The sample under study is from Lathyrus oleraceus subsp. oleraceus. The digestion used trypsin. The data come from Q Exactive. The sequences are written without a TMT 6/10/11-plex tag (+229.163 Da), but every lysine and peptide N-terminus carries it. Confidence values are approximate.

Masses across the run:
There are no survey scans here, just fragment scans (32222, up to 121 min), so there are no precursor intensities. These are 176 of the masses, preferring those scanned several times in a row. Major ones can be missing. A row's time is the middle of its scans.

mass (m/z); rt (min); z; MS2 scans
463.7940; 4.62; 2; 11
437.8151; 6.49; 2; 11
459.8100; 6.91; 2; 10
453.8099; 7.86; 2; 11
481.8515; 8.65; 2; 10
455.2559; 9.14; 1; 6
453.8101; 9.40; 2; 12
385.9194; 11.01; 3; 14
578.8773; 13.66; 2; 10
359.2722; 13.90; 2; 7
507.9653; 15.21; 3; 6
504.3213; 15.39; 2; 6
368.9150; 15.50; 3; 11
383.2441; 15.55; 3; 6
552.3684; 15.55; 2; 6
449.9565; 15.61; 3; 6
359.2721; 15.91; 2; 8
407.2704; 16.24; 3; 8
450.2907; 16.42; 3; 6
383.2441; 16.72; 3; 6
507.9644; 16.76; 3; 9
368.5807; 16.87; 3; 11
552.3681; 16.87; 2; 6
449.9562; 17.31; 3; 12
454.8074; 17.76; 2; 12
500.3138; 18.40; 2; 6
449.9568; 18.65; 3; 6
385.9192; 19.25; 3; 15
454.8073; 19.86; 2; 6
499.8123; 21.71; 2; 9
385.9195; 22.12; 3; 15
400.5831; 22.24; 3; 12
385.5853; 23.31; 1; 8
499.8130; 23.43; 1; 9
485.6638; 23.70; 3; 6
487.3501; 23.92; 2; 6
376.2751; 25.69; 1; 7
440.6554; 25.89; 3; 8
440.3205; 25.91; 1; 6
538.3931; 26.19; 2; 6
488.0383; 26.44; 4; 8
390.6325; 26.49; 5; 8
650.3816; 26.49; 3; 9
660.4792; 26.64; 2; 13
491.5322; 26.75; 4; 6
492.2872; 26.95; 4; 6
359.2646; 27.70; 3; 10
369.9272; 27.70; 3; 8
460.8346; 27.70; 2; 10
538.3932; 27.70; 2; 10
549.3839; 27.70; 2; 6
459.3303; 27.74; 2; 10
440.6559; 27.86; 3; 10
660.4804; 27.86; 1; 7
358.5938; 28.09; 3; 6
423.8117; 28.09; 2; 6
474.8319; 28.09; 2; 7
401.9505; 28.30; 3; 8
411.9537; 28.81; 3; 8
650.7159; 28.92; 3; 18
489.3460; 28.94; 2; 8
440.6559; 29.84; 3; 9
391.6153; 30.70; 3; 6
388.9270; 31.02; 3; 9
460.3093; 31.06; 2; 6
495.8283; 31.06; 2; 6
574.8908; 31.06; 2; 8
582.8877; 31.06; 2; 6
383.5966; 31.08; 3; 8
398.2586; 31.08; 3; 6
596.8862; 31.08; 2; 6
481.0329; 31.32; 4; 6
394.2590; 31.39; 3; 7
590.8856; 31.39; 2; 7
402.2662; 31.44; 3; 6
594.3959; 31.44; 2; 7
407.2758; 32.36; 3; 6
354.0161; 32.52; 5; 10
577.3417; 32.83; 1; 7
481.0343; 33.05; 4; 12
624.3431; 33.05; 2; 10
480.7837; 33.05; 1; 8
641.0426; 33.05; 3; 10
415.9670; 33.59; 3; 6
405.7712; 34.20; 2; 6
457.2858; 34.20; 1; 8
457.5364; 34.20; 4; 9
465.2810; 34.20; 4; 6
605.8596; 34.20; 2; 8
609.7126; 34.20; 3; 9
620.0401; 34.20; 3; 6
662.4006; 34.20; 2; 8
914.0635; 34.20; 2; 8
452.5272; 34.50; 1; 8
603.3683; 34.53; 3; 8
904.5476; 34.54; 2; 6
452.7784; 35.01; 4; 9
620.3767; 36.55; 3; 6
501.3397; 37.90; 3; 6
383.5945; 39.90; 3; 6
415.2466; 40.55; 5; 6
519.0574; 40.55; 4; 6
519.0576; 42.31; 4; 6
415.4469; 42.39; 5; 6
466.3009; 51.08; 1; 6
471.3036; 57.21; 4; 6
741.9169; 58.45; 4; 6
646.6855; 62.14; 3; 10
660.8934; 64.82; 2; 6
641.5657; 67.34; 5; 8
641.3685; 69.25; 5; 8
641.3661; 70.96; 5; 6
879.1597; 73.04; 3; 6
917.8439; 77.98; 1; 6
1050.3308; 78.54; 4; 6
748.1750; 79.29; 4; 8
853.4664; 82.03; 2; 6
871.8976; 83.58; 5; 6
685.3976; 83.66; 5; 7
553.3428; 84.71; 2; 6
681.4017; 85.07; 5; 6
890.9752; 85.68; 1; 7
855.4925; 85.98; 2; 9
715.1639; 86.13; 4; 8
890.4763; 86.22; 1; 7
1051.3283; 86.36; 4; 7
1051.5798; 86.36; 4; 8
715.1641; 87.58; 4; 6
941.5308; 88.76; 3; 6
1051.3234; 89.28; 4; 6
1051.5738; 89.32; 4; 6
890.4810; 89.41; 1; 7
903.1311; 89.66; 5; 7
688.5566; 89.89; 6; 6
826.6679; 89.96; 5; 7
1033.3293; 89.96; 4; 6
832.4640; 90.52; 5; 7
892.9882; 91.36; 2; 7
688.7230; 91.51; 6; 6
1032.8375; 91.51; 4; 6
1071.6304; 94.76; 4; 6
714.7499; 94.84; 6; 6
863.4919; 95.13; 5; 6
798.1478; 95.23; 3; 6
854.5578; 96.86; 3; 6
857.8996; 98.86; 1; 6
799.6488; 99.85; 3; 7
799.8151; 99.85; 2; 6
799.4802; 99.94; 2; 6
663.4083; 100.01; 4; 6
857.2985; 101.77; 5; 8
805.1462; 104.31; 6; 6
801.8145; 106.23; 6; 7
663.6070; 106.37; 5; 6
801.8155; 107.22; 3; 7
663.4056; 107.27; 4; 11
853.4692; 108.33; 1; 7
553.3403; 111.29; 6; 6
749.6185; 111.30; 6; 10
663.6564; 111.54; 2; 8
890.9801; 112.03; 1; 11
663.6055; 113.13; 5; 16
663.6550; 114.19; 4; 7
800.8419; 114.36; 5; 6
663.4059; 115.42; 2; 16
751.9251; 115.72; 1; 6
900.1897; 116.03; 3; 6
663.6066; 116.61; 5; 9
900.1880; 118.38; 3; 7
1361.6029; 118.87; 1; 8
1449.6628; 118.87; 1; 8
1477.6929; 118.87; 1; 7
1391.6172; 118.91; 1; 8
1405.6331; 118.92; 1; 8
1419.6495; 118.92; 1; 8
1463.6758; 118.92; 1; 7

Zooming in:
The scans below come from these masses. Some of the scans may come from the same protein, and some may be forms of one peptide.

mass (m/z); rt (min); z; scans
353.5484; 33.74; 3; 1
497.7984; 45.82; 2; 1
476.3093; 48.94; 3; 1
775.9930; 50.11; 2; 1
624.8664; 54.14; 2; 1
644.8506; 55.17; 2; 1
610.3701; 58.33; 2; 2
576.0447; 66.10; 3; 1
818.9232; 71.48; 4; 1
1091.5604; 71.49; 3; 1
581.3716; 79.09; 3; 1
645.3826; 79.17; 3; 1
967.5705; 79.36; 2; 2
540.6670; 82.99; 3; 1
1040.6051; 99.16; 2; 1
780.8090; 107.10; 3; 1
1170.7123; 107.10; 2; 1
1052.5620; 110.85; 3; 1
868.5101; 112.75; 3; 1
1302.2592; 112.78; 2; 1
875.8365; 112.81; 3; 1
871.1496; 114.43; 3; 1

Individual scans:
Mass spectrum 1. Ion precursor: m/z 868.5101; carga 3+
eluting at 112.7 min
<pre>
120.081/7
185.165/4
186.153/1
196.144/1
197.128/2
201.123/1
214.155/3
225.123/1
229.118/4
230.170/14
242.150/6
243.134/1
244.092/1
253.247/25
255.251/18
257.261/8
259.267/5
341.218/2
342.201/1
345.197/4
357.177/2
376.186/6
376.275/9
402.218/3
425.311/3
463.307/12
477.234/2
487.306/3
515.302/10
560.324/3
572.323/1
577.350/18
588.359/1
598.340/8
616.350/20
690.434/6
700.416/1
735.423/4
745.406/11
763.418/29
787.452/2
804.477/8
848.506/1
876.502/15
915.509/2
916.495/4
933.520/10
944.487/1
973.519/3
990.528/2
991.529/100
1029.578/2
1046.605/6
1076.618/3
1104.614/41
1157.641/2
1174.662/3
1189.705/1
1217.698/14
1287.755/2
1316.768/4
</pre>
Assigned peaks: 376.275: y1, 463.307: y2, 577.350: y3, 690.434: y4, 804.477: y5, 933.520: y6, 1046.605: y7, 1174.662: y8, 1287.755: y9, 345.197: b1, 402.218: b2, 515.302: b3, 616.350: b4, 763.418: b5, 876.502: b6, 991.529: b7, 1104.614: b8, 1217.698: b9, 1316.768: b10, 560.324: y3-NH3, 787.452: y5-NH3, 915.509: y6-H2O, 916.495: y6-NH3, 1029.578: y7-NH3, 1157.641: y8-NH3, 598.340: b4-H2O, 745.406: b5-H2O, 973.519: b7-H2O, 487.306: a3, 588.359: a4, 735.423: a5, 848.506: a6, 1076.618: a8, 1189.705: a9, 201.123: internal-LD-CO, 214.155: internal-IQ-CO, 225.123: internal-IE-H2O, 229.118: internal-LD, 242.150: internal-IQ, 243.134: internal-IE, 244.092: internal-EN, 341.218: internal-VIQ, 342.201: internal-LDL, 357.177: internal-IEN, 376.186: internal-FLD, 477.234: internal-TFLD, 120.081: imm(F), 230.170: intact tag
Call: DGLTFLDLIVIQIENLNSK (prob. 99%)
Protein: UTP--glucose-1-phosphate uridylyltransferase (KIW84_021447, A0A9D4Y9Y0)

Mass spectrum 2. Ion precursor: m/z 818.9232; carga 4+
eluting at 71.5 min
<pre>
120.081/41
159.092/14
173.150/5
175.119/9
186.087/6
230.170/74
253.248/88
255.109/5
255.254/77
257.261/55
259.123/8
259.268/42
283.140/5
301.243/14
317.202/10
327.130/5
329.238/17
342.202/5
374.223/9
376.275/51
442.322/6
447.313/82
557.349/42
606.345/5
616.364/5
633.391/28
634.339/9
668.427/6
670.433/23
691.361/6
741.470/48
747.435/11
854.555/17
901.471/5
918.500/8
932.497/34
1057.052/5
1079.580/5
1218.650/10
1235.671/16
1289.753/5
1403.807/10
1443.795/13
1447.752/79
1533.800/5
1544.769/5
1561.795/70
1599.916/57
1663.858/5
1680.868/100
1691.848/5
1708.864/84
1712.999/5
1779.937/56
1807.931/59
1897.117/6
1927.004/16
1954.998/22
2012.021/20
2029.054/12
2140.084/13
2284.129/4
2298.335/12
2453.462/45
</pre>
Assigned peaks: 376.275: y1, 447.313: y2, 633.391: y3, 747.435: y4, 918.500: y6, 317.202: b1, 374.223: b2, 634.339: b4, 691.361: b5, 932.497: b7, 1079.580: b8, 1235.671: b9, 1447.752: b11, 1561.795: b12, 1708.864: b13, 1807.931: b14, 1954.998: b15, 2012.021: b16, 2140.084: b17, 2284.129: b19, 616.364: y3-NH3, 901.471: y6-NH3, 1218.650: b9-NH3, 1544.769: b12-NH3, 1691.848: b13-NH3, 606.345: a4, 1533.800: a12, 1680.868: a13, 1779.937: a14, 1927.004: a15, 186.087: internal-GQ, 327.130: internal-PDN, 120.081: imm(F), 159.092: imm(W), 230.170: intact tag
Call: SGPYGQIFRPDNFVFGQSGAGNNWAK (prob. 99%)
Protein: Tubulin beta-1 chain (TUBB1, P29500) (or a close relative)

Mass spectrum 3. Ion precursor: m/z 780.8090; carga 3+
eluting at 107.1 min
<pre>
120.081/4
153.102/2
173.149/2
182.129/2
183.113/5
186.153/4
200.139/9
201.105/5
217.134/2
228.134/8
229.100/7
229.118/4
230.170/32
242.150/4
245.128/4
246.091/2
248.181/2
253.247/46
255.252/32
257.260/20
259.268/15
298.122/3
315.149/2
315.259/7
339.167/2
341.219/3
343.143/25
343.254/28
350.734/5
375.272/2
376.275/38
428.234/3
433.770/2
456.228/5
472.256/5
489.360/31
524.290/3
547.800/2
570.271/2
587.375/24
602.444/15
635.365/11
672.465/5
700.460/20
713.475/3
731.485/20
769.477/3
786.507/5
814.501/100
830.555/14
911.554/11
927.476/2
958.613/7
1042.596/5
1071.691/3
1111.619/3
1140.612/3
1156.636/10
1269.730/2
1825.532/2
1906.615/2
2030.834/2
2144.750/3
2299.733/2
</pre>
Assigned peaks: 376.275: y1, 489.360: y2, 602.444: y3, 731.485: y4, 830.555: y5, 958.613: y6, 1071.691: y7, 343.254: b1, 587.375: b3, 700.460: b4, 814.501: b5, 911.554: b6, 1042.596: b7, 1156.636: b8, 1269.730: b9, 713.475: y4-H2O, 315.259: a1, 672.465: a4, 786.507: a5, 200.139: internal-LN-CO, 201.105: internal-PM-CO, 217.134: internal-PF-CO, 228.134: internal-LN, 229.100: internal-PM, 229.118: internal-VE, 242.150: internal-LQ, 245.128: internal-PF, 246.091: internal-MN, 341.219: internal-NLL, 343.143: internal-NPM, 456.228: internal-LNPM, 472.256: internal-PFLN, 120.081: imm(F), 230.170: intact tag
Call: LPFLNPMNLLQVEILK (prob. 99%)
Protein: phosphoenolpyruvate carboxylase (KIW84_064879, A0A9D4WDV9)

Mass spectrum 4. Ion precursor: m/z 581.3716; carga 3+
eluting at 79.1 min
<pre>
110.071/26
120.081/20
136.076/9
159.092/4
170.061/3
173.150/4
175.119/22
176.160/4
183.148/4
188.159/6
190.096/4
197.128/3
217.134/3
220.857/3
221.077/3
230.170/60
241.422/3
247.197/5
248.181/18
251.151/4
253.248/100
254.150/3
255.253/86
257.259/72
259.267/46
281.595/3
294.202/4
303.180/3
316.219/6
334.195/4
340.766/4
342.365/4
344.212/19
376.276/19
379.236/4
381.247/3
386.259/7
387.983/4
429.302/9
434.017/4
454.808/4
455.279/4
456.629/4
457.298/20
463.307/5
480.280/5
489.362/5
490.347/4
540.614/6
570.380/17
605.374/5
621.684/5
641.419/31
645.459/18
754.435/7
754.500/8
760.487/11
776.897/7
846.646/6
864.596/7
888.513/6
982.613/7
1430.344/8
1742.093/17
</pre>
Assigned peaks: 175.119: y1, 645.459: y3, 760.487: y4, 344.212: b1, 457.298: b2, 570.380: b3, 641.419: b4, 754.500: b5, 982.613: b7, 316.219: a1, 429.302: a2, 1742.093: precursor, 230.170: intact tag
Call: NLLALIDDLKR (prob. 99%)
Protein: Glycosyltransferase (KIW84_041080, A0A9D4XC23)

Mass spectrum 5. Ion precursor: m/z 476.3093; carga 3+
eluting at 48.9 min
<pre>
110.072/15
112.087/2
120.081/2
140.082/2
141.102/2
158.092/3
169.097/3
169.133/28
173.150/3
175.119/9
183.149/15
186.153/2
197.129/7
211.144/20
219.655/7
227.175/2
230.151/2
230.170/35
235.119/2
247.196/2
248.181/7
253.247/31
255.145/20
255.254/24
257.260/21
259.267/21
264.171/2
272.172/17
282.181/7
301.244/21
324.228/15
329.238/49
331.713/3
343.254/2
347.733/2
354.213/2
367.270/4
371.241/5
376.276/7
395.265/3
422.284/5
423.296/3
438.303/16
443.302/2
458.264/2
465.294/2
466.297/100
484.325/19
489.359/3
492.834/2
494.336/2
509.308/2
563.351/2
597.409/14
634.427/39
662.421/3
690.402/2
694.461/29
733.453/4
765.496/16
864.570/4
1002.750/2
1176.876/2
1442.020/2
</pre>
Assigned peaks: 175.119: y1, 272.172: y2, 371.241: y3, 484.325: y4, 597.409: y5, 694.461: y6, 347.733: y6^2, 765.496: y7, 864.570: y8, 329.238: b1, 466.297: b2, 563.351: b3, 282.181: b3^2, 662.421: b4, 331.713: b4^2, 733.453: b5, 158.092: y1-NH3, 255.145: y2-NH3, 354.213: y3-NH3, 301.244: a1, 438.303: a2, 634.427: a4, 141.102: internal-AP-CO, 169.097: internal-AP, 169.133: internal-PV-CO, 183.149: internal-PL-CO, 197.129: internal-PV, 211.144: internal-PL, 227.175: internal-LL, 235.119: internal-HP, 324.228: internal-PLL, 395.265: internal-APLL, 423.296: internal-PLLV, 110.072: imm(H), 112.087: imm(R-NH3), 230.170: intact tag
Call: VHPVAPLLVPR (prob. 99%)
Protein: Cytochrome P450 (KIW84_021855, A0A9D4Y8Y3)

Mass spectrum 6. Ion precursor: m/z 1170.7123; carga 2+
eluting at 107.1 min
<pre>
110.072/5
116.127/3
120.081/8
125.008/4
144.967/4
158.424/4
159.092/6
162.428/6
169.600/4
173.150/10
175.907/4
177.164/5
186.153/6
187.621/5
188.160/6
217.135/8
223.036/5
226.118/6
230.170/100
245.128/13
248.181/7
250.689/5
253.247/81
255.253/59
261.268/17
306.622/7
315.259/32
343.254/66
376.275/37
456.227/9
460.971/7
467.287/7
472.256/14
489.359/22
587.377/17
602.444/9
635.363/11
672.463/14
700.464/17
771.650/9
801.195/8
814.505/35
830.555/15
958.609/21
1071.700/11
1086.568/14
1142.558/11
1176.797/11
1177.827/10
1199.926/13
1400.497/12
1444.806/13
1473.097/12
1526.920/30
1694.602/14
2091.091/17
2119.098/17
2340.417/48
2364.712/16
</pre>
Same neutral mass as scan 3, at another charge and at about the same time. Shared peaks include that scan's b4, b5, y1, y2, y3, y5, y6 and y7.
Assigned peaks: 376.275: y1, 489.359: y2, 602.444: y3, 830.555: y5, 958.609: y6, 1071.700: y7, 1526.920: y11, 343.254: b1, 587.377: b3, 700.464: b4, 814.505: b5, 315.259: a1, 672.463: a4, 2340.417: precursor, 456.227: internal-LNPM, 472.256: internal-PFLN, 120.081: imm(F), 230.170: intact tag
Call: LPFLNPMNLLQVEILK (prob. 99%)
Protein: phosphoenolpyruvate carboxylase (KIW84_064879, A0A9D4WDV9)

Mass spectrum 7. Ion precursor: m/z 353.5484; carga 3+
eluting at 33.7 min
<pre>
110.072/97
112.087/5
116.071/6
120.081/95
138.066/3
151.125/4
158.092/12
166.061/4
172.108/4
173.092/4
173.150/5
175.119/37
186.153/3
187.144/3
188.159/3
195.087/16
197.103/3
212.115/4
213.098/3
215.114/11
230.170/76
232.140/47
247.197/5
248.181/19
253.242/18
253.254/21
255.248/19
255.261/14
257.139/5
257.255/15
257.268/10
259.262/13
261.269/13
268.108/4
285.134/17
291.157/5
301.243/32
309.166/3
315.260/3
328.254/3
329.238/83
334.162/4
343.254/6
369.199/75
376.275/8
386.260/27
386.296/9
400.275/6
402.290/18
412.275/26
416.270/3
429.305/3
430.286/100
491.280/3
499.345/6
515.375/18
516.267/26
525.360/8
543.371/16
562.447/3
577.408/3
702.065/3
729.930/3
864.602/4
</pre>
Assigned peaks: 175.119: y1, 232.140: y2, 369.199: y3, 516.267: y4, 329.238: b1, 430.286: b2, 543.371: b3, 158.092: y1-NH3, 215.114: y2-NH3, 412.275: b2-H2O, 525.360: b3-H2O, 301.243: a1, 402.290: a2, 515.375: a3, 195.087: internal-HG, 257.139: internal-FH-CO, 285.134: internal-FH, 110.072: imm(H), 112.087: imm(R-NH3), 120.081: imm(F), 230.170: intact tag
Call: VTLFHGR (prob. 99%)
Protein: phosphoenolpyruvate carboxylase (KIW84_064879, A0A9D4WDV9)

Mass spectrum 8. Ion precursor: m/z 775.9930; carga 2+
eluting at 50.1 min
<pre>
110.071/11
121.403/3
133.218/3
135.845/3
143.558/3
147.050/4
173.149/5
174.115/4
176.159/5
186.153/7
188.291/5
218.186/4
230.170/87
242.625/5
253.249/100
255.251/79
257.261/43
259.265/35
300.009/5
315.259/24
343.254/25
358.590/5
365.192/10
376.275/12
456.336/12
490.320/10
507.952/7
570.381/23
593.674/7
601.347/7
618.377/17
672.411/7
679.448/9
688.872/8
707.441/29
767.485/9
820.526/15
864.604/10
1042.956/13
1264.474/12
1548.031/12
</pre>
Assigned peaks: 376.275: y1, 490.320: y2, 618.377: y3, 343.254: b1, 456.336: b2, 570.381: b3, 707.441: b4, 820.526: b5, 601.347: y3-NH3, 315.259: a1, 679.448: a4, 767.485: precursor-NH3^2, 365.192: internal-LNH, 110.071: imm(H), 230.170: intact tag
Call: ILNHLIQNK (prob. 99%)
Protein: a variant or close relative of UTP--glucose-1-phosphate uridylyltransferase (KIW84_021447, A0A9D4Y9Y0)

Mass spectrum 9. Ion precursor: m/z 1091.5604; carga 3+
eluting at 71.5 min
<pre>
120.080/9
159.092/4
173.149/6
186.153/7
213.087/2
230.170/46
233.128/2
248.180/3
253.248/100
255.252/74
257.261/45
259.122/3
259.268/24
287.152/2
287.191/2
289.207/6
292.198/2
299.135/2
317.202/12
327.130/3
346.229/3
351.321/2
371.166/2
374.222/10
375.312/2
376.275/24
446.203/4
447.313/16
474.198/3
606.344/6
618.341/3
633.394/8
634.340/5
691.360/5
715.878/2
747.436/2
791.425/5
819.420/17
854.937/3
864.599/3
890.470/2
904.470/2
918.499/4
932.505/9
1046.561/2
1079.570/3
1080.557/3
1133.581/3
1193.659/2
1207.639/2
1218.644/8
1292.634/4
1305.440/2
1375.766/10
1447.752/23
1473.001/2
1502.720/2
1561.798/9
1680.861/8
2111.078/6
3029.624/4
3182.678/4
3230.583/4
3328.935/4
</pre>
Same neutral mass as scan 2, at another charge and at about the same time. Shared peaks include scan 2's b8, b11, b12, y1, y2, y3, y4 and y6.
Assigned peaks: 376.275: y1, 447.313: y2, 633.394: y3, 747.436: y4, 918.499: y6, 1046.561: y8, 1133.581: y9, 317.202: b1, 374.222: b2, 634.340: b4, 691.360: b5, 819.420: b6, 932.505: b7, 1079.570: b8, 618.341: b9^2, 1447.752: b11, 1561.798: b12, 854.937: b13^2, 904.470: b14^2, 1218.644: b9-NH3, 289.207: a1, 346.229: a2, 606.344: a4, 791.425: a6, 327.130: internal-PDN, 446.203: internal-PYGQ, 474.198: internal-PDNF, 120.080: imm(F), 159.092: imm(W), 230.170: intact tag
Call: SGPYGQIFRPDNFVFGQSGAGNNWAK (prob. 99%)
Protein: Tubulin beta-1 chain (TUBB1, P29500) (or a close relative)

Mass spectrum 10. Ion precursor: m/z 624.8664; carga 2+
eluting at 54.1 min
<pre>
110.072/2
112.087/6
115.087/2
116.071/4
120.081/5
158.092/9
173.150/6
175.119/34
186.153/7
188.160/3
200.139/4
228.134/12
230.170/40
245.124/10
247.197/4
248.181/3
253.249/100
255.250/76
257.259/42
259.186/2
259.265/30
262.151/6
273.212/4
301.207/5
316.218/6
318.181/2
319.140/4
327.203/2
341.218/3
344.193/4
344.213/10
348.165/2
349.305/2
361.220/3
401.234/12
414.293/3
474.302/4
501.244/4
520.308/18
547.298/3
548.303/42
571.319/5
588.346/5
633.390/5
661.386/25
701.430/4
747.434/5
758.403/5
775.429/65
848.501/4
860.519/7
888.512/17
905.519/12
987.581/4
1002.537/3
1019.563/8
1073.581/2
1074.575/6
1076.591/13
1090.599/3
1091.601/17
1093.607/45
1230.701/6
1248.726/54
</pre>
Assigned peaks: 175.119: y1, 262.151: y2, 361.220: y3, 474.302: y4, 588.346: y5, 701.430: y6, 848.501: y7, 905.519: y8, 344.213: b1, 401.234: b2, 548.303: b3, 661.386: b4, 775.429: b5, 888.512: b6, 987.581: b7, 158.092: y1-NH3, 245.124: y2-NH3, 344.193: y3-NH3, 571.319: y5-NH3, 758.403: b5-NH3, 316.218: a1, 520.308: a3, 633.390: a4, 747.434: a5, 860.519: a6, 1248.726: precursor, 318.181: internal-GFI, 327.203: internal-NLV, 341.218: internal-INL, 112.087: imm(R-NH3), 120.081: imm(F), 230.170: intact tag
Call: NGFINLVSR (prob. 99%)
Protein: UTP--glucose-1-phosphate uridylyltransferase (KIW84_021447, A0A9D4Y9Y0)

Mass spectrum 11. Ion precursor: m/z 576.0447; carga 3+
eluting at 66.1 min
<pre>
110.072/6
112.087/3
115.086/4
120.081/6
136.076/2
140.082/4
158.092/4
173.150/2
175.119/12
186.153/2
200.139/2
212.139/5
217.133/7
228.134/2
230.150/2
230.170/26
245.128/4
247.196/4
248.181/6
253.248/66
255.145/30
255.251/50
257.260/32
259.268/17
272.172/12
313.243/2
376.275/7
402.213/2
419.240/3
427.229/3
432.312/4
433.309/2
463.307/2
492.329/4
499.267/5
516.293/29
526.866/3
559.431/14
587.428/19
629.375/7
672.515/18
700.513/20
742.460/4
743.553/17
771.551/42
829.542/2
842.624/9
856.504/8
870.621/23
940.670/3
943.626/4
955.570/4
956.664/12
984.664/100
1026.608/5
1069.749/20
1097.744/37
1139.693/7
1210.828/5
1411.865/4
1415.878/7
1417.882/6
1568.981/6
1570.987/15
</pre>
Assigned peaks: 175.119: y1, 272.172: y2, 419.240: y3, 516.293: y4, 629.375: y5, 742.460: y6, 856.504: y7, 955.570: y8, 1026.608: y9, 1139.693: y10, 587.428: b1, 700.513: b2, 771.551: b3, 870.621: b4, 984.664: b5, 1097.744: b6, 1210.828: b7, 158.092: y1-NH3, 255.145: y2-NH3, 402.213: y3-NH3, 499.267: y4-NH3, 559.431: a1, 672.515: a2, 743.553: a3, 842.624: a4, 956.664: a5, 1069.749: a6, 200.139: internal-NL-CO, 217.133: internal-PF-CO, 228.134: internal-NL, 245.128: internal-PF, 112.087: imm(R-NH3), 120.081: imm(F), 230.170: intact tag
Call: KLAVNLIPFPR (prob. 99%)
Protein: Tubulin beta-1 chain (TUBB1, P29500) (or a close relative)

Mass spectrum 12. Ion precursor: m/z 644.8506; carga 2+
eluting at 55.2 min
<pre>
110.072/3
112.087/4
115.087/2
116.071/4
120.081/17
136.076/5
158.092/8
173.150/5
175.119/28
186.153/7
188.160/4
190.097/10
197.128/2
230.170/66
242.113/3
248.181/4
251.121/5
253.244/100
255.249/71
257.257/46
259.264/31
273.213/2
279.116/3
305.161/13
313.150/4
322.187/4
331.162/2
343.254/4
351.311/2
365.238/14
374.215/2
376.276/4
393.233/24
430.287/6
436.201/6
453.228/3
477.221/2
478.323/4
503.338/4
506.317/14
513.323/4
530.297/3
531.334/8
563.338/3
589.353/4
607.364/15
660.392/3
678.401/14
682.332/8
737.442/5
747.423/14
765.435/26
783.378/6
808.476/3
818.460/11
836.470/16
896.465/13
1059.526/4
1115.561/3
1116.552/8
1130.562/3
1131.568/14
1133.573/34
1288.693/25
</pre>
Assigned peaks: 175.119: y1, 322.187: y2, 453.228: y3, 682.332: y6, 783.378: y7, 896.465: y8, 393.233: b1, 506.317: b2, 607.364: b3, 678.401: b4, 765.435: b5, 836.470: b6, 158.092: y1-NH3, 305.161: y2-NH3, 436.201: y3-NH3, 589.353: b3-H2O, 660.392: b4-H2O, 747.423: b5-H2O, 818.460: b6-H2O, 365.238: a1, 478.323: a2, 737.442: a5, 808.476: a6, 1288.693: precursor, 331.162: internal-TASA, 112.087: imm(R-NH3), 120.081: imm(F), 136.076: imm(Y), 230.170: intact tag
Call: YLTASAMFR (prob. 99%)
Protein: Tubulin beta-1 chain (TUBB1, P29500) (or a close relative)

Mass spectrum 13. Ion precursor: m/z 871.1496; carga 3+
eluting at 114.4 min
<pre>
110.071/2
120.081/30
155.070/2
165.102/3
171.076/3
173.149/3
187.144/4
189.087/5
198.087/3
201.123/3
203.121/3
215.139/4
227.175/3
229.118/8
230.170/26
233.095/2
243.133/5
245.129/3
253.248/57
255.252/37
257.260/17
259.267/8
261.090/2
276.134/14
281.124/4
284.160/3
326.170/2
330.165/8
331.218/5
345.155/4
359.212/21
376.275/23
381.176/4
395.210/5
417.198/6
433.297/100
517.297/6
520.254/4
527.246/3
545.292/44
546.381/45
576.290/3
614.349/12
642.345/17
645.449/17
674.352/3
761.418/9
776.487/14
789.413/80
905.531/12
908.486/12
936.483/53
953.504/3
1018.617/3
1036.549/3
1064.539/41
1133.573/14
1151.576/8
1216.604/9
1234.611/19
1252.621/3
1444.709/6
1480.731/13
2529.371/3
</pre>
Assigned peaks: 376.275: y1, 433.297: y2, 546.381: y3, 645.449: y4, 776.487: y5, 905.531: y6, 1018.617: y7, 359.212: b1, 545.292: b2, 642.345: b3, 789.413: b4, 936.483: b5, 1064.539: b6, 1151.576: b7, 1252.621: b8, 1480.731: b10, 1234.611: b8-H2O, 331.218: a1, 517.297: a2, 614.349: a3, 761.418: a4, 908.486: a5, 1036.549: a6, 171.076: internal-ST-H2O, 187.144: internal-TI-CO, 189.087: internal-ST, 201.123: internal-ID-CO, 215.139: internal-TI, 227.175: internal-LI, 229.118: internal-ID, 233.095: internal-EM-CO, 243.133: internal-IE, 245.129: internal-PF, 261.090: internal-EM, 276.134: internal-FQ, 330.165: internal-TID, 417.198: internal-STID, 520.254: internal-PFFQ, 120.081: imm(F), 230.170: intact tag
Call: EWPFFQSTIDLIEMVLGK (prob. 99%)
Protein: phosphoenolpyruvate carboxylase (KIW84_064879, A0A9D4WDV9)

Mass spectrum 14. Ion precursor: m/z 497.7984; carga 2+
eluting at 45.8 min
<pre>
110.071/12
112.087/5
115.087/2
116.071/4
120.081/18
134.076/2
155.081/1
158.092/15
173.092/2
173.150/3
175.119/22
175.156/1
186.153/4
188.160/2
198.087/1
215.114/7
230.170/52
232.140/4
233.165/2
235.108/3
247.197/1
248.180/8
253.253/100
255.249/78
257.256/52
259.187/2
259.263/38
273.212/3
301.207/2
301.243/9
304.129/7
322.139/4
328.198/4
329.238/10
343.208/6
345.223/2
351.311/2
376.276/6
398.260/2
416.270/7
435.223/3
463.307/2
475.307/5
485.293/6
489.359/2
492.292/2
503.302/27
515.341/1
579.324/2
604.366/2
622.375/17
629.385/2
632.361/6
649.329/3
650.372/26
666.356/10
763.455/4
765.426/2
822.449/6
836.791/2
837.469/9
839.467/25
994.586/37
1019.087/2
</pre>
Assigned peaks: 175.119: y1, 232.140: y2, 345.223: y3, 492.292: y4, 579.324: y5, 666.356: y6, 329.238: b1, 416.270: b2, 503.302: b3, 650.372: b4, 763.455: b5, 158.092: y1-NH3, 215.114: y2-NH3, 328.198: y3-NH3, 649.329: y6-NH3, 398.260: b2-H2O, 485.293: b3-H2O, 632.361: b4-H2O, 301.243: a1, 475.307: a3, 622.375: a4, 994.586: precursor, 304.129: internal-SSF-H2O, 322.139: internal-SSF, 435.223: internal-SSFL, 112.087: imm(R-NH3), 120.081: imm(F), 230.170: intact tag
Call: VSSFLGR (prob. 99%)
Protein: a variant or close relative of UTP--glucose-1-phosphate uridylyltransferase (KIW84_021447, A0A9D4Y9Y0)

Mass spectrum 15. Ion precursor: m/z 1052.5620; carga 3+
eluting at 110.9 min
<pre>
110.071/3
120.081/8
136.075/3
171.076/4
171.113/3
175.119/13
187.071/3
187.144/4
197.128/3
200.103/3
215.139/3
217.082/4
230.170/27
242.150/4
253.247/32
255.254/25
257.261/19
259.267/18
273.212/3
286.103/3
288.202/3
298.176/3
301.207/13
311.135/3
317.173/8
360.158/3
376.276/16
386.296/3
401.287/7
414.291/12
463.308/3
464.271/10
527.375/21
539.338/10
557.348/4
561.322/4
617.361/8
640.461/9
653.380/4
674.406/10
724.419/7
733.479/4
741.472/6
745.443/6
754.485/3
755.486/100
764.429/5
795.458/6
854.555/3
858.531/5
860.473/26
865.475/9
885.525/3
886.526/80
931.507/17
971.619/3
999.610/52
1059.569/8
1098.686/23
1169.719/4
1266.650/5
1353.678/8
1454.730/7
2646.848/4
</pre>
Assigned peaks: 175.119: y1, 288.202: y2, 401.287: y3, 617.361: y5, 764.429: y6, 865.475: y7, 1266.650: y10, 1353.678: y11, 1454.730: y12, 301.207: b1, 414.291: b2, 527.375: b3, 640.461: b4, 755.486: b5, 886.526: b6, 999.610: b7, 1098.686: b8, 1169.719: b9, 273.212: a1, 386.296: a2, 858.531: a6, 971.619: a7, 171.113: internal-VA, 217.082: internal-DT, 242.150: internal-VAA, 360.158: internal-LDM, 120.081: imm(F), 230.170: intact tag
Call: AILLDMIVAASDTSATSSQWTFSELLR (prob. 99%)
Protein: Cytochrome P450 (KIW84_021855, A0A9D4Y8Y3)

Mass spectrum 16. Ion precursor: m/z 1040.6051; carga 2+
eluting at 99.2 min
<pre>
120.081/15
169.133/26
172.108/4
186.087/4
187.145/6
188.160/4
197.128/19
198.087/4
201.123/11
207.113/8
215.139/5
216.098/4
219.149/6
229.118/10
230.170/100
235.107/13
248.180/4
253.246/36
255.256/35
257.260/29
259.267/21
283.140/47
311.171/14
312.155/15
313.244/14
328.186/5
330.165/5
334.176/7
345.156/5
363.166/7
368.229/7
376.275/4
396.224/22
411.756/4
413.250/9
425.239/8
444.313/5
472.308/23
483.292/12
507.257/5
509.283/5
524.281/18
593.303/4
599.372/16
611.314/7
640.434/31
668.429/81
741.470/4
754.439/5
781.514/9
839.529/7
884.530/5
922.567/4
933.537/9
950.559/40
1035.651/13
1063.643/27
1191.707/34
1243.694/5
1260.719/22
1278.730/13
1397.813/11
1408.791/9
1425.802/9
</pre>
Assigned peaks: nothing assigned
Call: unknown

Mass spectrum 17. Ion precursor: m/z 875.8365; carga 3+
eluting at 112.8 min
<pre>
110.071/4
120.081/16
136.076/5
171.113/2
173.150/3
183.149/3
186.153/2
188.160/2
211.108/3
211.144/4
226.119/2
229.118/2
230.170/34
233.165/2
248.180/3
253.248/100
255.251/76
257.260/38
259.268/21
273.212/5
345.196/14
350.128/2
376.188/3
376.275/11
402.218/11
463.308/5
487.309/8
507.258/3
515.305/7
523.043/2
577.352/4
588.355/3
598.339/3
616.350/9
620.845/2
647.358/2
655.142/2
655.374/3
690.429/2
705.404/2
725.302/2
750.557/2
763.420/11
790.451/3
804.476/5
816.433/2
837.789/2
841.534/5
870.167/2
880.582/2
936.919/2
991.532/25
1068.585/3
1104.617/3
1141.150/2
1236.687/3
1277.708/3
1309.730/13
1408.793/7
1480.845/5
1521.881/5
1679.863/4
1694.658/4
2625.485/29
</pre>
Compared with scan 1, the neutral mass is about 21.98 Da heavier. Shared peaks include scan 1's b5, b7, b8, y1, y2, y3, y4 and y5. Moved by the same mass: scan 1's y7 to 1068.585, y9 to 1309.730.
Assigned peaks: 376.275: y1, 463.308: y2, 577.352: y3, 690.429: y4, 804.476: y5, 1068.585: y7, 1309.730: y9, 655.374: y9^2, 1408.793: y10, 1521.881: y11, 1141.150: y18^2, 345.196: b1, 402.218: b2, 515.305: b3, 616.350: b4, 763.420: b5, 991.532: b7, 1104.617: b8, 598.339: b4-H2O, 487.309: a3, 588.355: a4, 870.167: precursor-NH3^3, 2625.485: precursor, 376.188: internal-FLD, 120.081: imm(F), 230.170: intact tag
Call: DGLTFLDLIVIQIENLNSK with a sodium ion in place of a proton (+21.982 Da) (unlocalised) (prob. 90%)
Protein: UTP--glucose-1-phosphate uridylyltransferase (KIW84_021447, A0A9D4Y9Y0)

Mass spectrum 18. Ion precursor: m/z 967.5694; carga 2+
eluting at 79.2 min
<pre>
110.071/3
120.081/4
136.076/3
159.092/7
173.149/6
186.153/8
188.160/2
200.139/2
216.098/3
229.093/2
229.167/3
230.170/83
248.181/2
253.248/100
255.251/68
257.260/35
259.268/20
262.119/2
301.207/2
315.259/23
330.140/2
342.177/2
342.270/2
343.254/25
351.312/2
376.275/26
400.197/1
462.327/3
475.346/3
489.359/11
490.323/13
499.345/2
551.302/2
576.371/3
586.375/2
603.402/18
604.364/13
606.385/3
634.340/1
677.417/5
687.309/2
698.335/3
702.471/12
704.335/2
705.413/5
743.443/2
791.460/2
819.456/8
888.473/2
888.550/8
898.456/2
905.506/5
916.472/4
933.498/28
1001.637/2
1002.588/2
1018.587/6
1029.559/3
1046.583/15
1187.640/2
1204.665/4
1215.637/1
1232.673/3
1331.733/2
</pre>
Assigned peaks: 376.275: y1, 489.359: y2, 603.402: y3, 702.471: y4, 888.550: y5, 1001.637: y6, 343.254: b1, 490.323: b2, 604.364: b3, 705.413: b4, 819.456: b5, 933.498: b6, 1046.583: b7, 1331.733: b9, 586.375: y3-NH3, 916.472: b6-NH3, 1029.559: b7-NH3, 1215.637: b8-NH3, 315.259: a1, 462.327: a2, 576.371: a3, 677.417: a4, 791.460: a5, 905.506: a6, 1018.587: a7, 330.140: internal-NTN, 342.177: internal-NNL, 400.197: internal-WVN, 120.081: imm(F), 159.092: imm(W), 230.170: intact tag
Call: IFNTNNLWVNLK (prob. 99%)
Protein: UTP--glucose-1-phosphate uridylyltransferase (KIW84_021447, A0A9D4Y9Y0)
Likely co-fragmented peptide: AYSM(ox)YTSIFPTSVGQYLHMVK (3+), giving 475.346: y2, 551.302: b3, 606.385: y3, 698.335: b4, 743.443: y4, 1204.665: y8

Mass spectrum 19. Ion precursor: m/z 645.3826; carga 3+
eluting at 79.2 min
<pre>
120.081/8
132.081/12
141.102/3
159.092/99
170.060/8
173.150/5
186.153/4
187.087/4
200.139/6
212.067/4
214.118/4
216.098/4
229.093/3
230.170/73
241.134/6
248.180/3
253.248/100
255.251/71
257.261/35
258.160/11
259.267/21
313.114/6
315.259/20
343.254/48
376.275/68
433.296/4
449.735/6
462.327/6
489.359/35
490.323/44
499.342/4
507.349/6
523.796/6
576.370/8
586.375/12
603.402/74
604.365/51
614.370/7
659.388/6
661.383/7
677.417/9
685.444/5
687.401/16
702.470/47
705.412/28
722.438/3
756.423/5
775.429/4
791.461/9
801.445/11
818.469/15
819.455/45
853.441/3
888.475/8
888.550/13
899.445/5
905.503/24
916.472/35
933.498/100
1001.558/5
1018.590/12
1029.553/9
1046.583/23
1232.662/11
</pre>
Same neutral mass as scan 18, in a different charge state and at about the same time. Recurring here: scan 18's b5, b6, b7, y1, y2, y3, y4 and y5.
Assigned peaks: 376.275: y1, 489.359: y2, 603.402: y3, 702.470: y4, 888.550: y5, 343.254: b1, 490.323: b2, 604.365: b3, 705.412: b4, 819.455: b5, 933.498: b6, 1046.583: b7, 1232.662: b8, 586.375: y3-NH3, 685.444: y4-NH3, 687.401: b4-H2O, 801.445: b5-H2O, 916.472: b6-NH3, 1029.553: b7-NH3, 315.259: a1, 462.327: a2, 576.370: a3, 677.417: a4, 791.461: a5, 905.503: a6, 1018.590: a7, 214.118: internal-VN, 216.098: internal-NT, 229.093: internal-NN, 120.081: imm(F), 159.092: imm(W), 230.170: intact tag
Call: IFNTNNLWVNLK (prob. 99%)
Protein: UTP--glucose-1-phosphate uridylyltransferase (KIW84_021447, A0A9D4Y9Y0)

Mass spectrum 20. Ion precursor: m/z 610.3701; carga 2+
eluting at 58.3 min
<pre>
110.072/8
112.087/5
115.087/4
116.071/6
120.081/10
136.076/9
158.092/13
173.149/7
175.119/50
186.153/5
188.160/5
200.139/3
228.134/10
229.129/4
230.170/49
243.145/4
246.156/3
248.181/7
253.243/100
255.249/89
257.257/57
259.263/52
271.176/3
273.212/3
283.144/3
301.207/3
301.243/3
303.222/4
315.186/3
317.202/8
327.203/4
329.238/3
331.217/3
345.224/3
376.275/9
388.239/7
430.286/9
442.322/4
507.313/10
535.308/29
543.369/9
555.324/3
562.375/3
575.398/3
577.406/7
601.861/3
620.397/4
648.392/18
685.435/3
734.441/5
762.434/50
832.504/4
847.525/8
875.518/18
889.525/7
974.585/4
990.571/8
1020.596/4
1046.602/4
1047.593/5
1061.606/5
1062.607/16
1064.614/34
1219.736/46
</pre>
Assigned peaks: 175.119: y1, 246.156: y2, 345.224: y3, 685.435: y6, 832.504: y7, 889.525: y8, 331.217: b1, 388.239: b2, 535.308: b3, 648.392: b4, 762.434: b5, 875.518: b6, 974.585: b7, 158.092: y1-NH3, 229.129: y2-NH3, 555.324: y5-NH3, 303.222: a1, 507.313: a3, 620.397: a4, 734.441: a5, 847.525: a6, 601.861: precursor-NH3^2, 1219.736: precursor, 327.203: internal-NLV, 112.087: imm(R-NH3), 120.081: imm(F), 230.170: intact tag
Call: TGFINLVAR (prob. 99%)
Protein: a variant or close relative of UTP--glucose-1-phosphate uridylyltransferase (KIW84_021447, A0A9D4Y9Y0)

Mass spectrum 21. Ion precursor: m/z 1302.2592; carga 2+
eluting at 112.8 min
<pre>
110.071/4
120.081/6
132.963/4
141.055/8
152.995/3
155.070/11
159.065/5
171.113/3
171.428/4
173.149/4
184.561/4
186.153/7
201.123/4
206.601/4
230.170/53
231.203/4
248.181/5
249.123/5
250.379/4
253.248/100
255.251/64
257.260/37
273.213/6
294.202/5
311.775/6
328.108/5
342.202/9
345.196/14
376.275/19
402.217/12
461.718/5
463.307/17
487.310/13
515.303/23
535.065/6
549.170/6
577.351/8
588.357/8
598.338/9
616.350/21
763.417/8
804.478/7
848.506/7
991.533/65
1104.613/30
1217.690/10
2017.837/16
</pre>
Same neutral mass as scan 1, at another charge and at about the same time. Shared peaks include scan 1's b5, b7, b8, b9, y1, y2, y3 and y5.
Assigned peaks: 376.275: y1, 463.307: y2, 577.351: y3, 804.478: y5, 345.196: b1, 402.217: b2, 515.303: b3, 616.350: b4, 763.417: b5, 991.533: b7, 1104.613: b8, 1217.690: b9, 598.338: b4-H2O, 487.310: a3, 588.357: a4, 342.202: internal-LDL, 120.081: imm(F), 230.170: intact tag
Call: DGLTFLDLIVIQIENLNSK (prob. 99%)
Protein: UTP--glucose-1-phosphate uridylyltransferase (KIW84_021447, A0A9D4Y9Y0)

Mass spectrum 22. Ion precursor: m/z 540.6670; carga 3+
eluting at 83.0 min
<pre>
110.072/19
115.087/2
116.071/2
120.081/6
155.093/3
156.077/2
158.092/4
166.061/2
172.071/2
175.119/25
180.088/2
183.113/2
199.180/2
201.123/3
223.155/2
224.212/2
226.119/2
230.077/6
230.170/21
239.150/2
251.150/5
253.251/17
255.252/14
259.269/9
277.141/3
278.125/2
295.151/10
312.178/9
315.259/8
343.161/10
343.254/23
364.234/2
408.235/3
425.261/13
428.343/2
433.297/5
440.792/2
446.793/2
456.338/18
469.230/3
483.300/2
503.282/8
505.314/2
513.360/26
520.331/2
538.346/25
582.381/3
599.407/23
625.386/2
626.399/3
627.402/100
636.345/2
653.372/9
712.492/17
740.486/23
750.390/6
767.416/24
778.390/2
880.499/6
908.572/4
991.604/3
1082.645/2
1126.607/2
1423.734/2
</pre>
Assigned peaks: 175.119: y1, 312.178: y2, 425.261: y3, 538.346: y4, 653.372: y5, 767.416: y6, 880.499: y7, 343.254: b1, 456.338: b2, 513.360: b3, 627.402: b4, 740.486: b5, 1082.645: b8, 158.092: y1-NH3, 295.151: y2-NH3, 408.235: y3-NH3, 636.345: y5-NH3, 750.390: y6-NH3, 315.259: a1, 428.343: a2, 599.407: a4, 712.492: a5, 172.071: internal-GN, 223.155: internal-LH-CO, 230.077: internal-ND, 251.150: internal-LH, 343.161: internal-LND, 364.234: internal-ILH, 110.072: imm(H), 230.170: intact tag
Call: LLGNLLNDILHR (prob. 99%)
Protein: phosphoenolpyruvate carboxylase (KIW84_064879, A0A9D4WDV9)

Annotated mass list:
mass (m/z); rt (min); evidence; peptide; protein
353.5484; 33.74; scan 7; VTLFHGR; phosphoenolpyruvate carboxylase (A0A9D4WDV9)
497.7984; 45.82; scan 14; VSSFLGR; a variant or close relative of UTP--glucose-1-phosphate uridylyltransferase (A0A9D4Y9Y0)
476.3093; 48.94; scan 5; VHPVAPLLVPR; Cytochrome P450 (A0A9D4Y8Y3)
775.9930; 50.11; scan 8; ILNHLIQNK; a variant or close relative of UTP--glucose-1-phosphate uridylyltransferase (A0A9D4Y9Y0)
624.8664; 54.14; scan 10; NGFINLVSR; UTP--glucose-1-phosphate uridylyltransferase (A0A9D4Y9Y0)
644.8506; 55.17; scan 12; YLTASAMFR; TUBB1 (or a close relative)
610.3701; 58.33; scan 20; TGFINLVAR; a variant or close relative of UTP--glucose-1-phosphate uridylyltransferase (A0A9D4Y9Y0)
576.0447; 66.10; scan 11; KLAVNLIPFPR; TUBB1 (or a close relative)
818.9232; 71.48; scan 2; SGPYGQIFRPDNFVFGQSGAGNNWAK; TUBB1 (or a close relative)
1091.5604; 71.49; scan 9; SGPYGQIFRPDNFVFGQSGAGNNWAK; TUBB1 (or a close relative)
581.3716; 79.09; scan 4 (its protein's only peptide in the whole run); NLLALIDDLKR; Glycosyltransferase (A0A9D4XC23) (rests on one peptide)
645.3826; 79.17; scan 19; IFNTNNLWVNLK; UTP--glucose-1-phosphate uridylyltransferase (A0A9D4Y9Y0)
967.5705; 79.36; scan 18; IFNTNNLWVNLK; UTP--glucose-1-phosphate uridylyltransferase (A0A9D4Y9Y0)
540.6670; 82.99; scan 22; LLGNLLNDILHR; phosphoenolpyruvate carboxylase (A0A9D4WDV9)
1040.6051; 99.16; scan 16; unknown; -
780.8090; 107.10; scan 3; LPFLNPMNLLQVEILK; phosphoenolpyruvate carboxylase (A0A9D4WDV9)
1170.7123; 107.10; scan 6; LPFLNPMNLLQVEILK; phosphoenolpyruvate carboxylase (A0A9D4WDV9)
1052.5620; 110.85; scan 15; AILLDMIVAASDTSATSSQWTFSELLR; Cytochrome P450 (A0A9D4Y8Y3)
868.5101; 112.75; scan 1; DGLTFLDLIVIQIENLNSK; UTP--glucose-1-phosphate uridylyltransferase (A0A9D4Y9Y0)
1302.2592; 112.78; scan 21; DGLTFLDLIVIQIENLNSK; UTP--glucose-1-phosphate uridylyltransferase (A0A9D4Y9Y0)
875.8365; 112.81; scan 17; DGLTFLDLIVIQIENLNSK with a sodium ion in place of a proton (+21.982 Da) (unlocalised); UTP--glucose-1-phosphate uridylyltransferase (A0A9D4Y9Y0)
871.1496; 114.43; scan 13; EWPFFQSTIDLIEMVLGK; phosphoenolpyruvate carboxylase (A0A9D4WDV9)

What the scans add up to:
- Scans 1, 8, 10, 14, 17, 18, 19, 20 and 21: 6 peptides of UTP--glucose-1-phosphate uridylyltransferase (KIW84_021447, A0A9D4Y9Y0) or of its close relatives.
- Scans 2, 9, 11 and 12: 3 peptides of Tubulin beta-1 chain (TUBB1, P29500). These scans cover residues 78-103, 252-262 and 310-318 of its 450 residues. Each could also come from a close relative.
- Scans 3, 6, 7, 13 and 22: 4 peptides of phosphoenolpyruvate carboxylase (KIW84_064879, A0A9D4WDV9). These scans cover residues 23-34, 736-742, 918-935 and 995-1010 of its 1040 residues.
- Scans 5 and 15: 2 peptides of Cytochrome P450 (KIW84_021855, A0A9D4Y8Y3). These scans cover residues 310-336 and 379-389 of its 521 residues.